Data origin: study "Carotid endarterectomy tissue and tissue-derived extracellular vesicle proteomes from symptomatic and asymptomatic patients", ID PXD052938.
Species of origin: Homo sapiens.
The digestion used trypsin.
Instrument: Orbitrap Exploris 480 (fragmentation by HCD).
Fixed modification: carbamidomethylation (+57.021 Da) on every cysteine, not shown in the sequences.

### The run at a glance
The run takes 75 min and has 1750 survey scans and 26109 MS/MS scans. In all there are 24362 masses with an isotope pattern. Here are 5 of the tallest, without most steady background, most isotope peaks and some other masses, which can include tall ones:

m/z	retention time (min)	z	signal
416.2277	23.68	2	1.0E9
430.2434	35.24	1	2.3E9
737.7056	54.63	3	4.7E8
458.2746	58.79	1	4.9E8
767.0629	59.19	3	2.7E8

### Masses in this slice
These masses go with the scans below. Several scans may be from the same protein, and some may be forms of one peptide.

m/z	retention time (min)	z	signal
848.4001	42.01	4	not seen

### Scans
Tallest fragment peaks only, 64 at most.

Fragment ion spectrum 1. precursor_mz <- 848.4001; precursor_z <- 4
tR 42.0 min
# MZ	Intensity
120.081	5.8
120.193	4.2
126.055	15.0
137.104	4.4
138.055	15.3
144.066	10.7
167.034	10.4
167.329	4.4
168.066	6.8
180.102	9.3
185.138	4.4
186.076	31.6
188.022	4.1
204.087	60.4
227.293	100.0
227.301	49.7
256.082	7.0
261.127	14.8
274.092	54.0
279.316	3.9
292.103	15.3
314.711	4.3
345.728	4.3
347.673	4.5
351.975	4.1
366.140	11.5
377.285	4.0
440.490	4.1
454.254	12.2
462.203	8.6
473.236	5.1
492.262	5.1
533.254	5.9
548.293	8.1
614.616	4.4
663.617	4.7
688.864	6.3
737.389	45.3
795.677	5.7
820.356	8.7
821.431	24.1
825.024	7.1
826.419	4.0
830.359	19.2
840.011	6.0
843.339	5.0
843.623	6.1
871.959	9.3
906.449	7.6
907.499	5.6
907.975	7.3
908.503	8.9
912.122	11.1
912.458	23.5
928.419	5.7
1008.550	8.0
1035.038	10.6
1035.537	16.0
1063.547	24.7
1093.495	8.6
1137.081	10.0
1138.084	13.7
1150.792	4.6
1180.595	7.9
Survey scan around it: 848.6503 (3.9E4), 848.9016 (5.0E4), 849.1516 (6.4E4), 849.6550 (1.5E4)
Labelled peaks:
| m/z | ion |
|---|---|
| 204.09 | HexNAc oxonium |
| 274.09 | NeuAc-H2O oxonium |
| 737.39 | y14^2 |
| 186.08 | HexNAc-H2O oxonium |
| 1063.55 | y22^2 |
| 821.43 | y16^2 |
| 912.46 | Y0^3 iso1 |
| 1035.54 | y21^2 iso1 |
| 292.10 | NeuAc oxonium |
| 138.06 | HexNAc fragment oxonium |
| 261.13 | b2 |
| 454.25 | y8^2 |
| 366.14 | HexHexNAc oxonium |
| 912.12 | Y0^3 |
| 144.07 | HexNAc fragment oxonium |
| 1035.04 | y21^2 |
| 1137.08 | y23^2 |
| 871.96 | y17^2 |
| 1093.50 | b11 |
| 462.20 | b4 |
| 1008.55 | y9 |
| 1180.60 | y24^2 |
| 168.07 | HexNAc-2H2O oxonium |
| 688.86 | y13^2 |
| 120.08 | Imm-F |
| 907.50 | y8 |
Sequences that fit:
1) IM[Oxidation]NSFGPSAATPAPPGVDTPPPSRPEK with O-linked sugar of composition HexNAc1Hex1NeuAc1 (+656.228 Da); the site is not settled, probability 90%
Source protein: Collagen alpha-3(VI) chain (COL6A3, P12111)

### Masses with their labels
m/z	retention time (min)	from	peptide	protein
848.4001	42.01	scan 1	IM[Oxidation]NSFGPSAATPAPPGVDTPPPSRPEK with O-linked sugar of composition HexNAc1Hex1NeuAc1 (+656.228 Da) (unlocalised)	COL6A3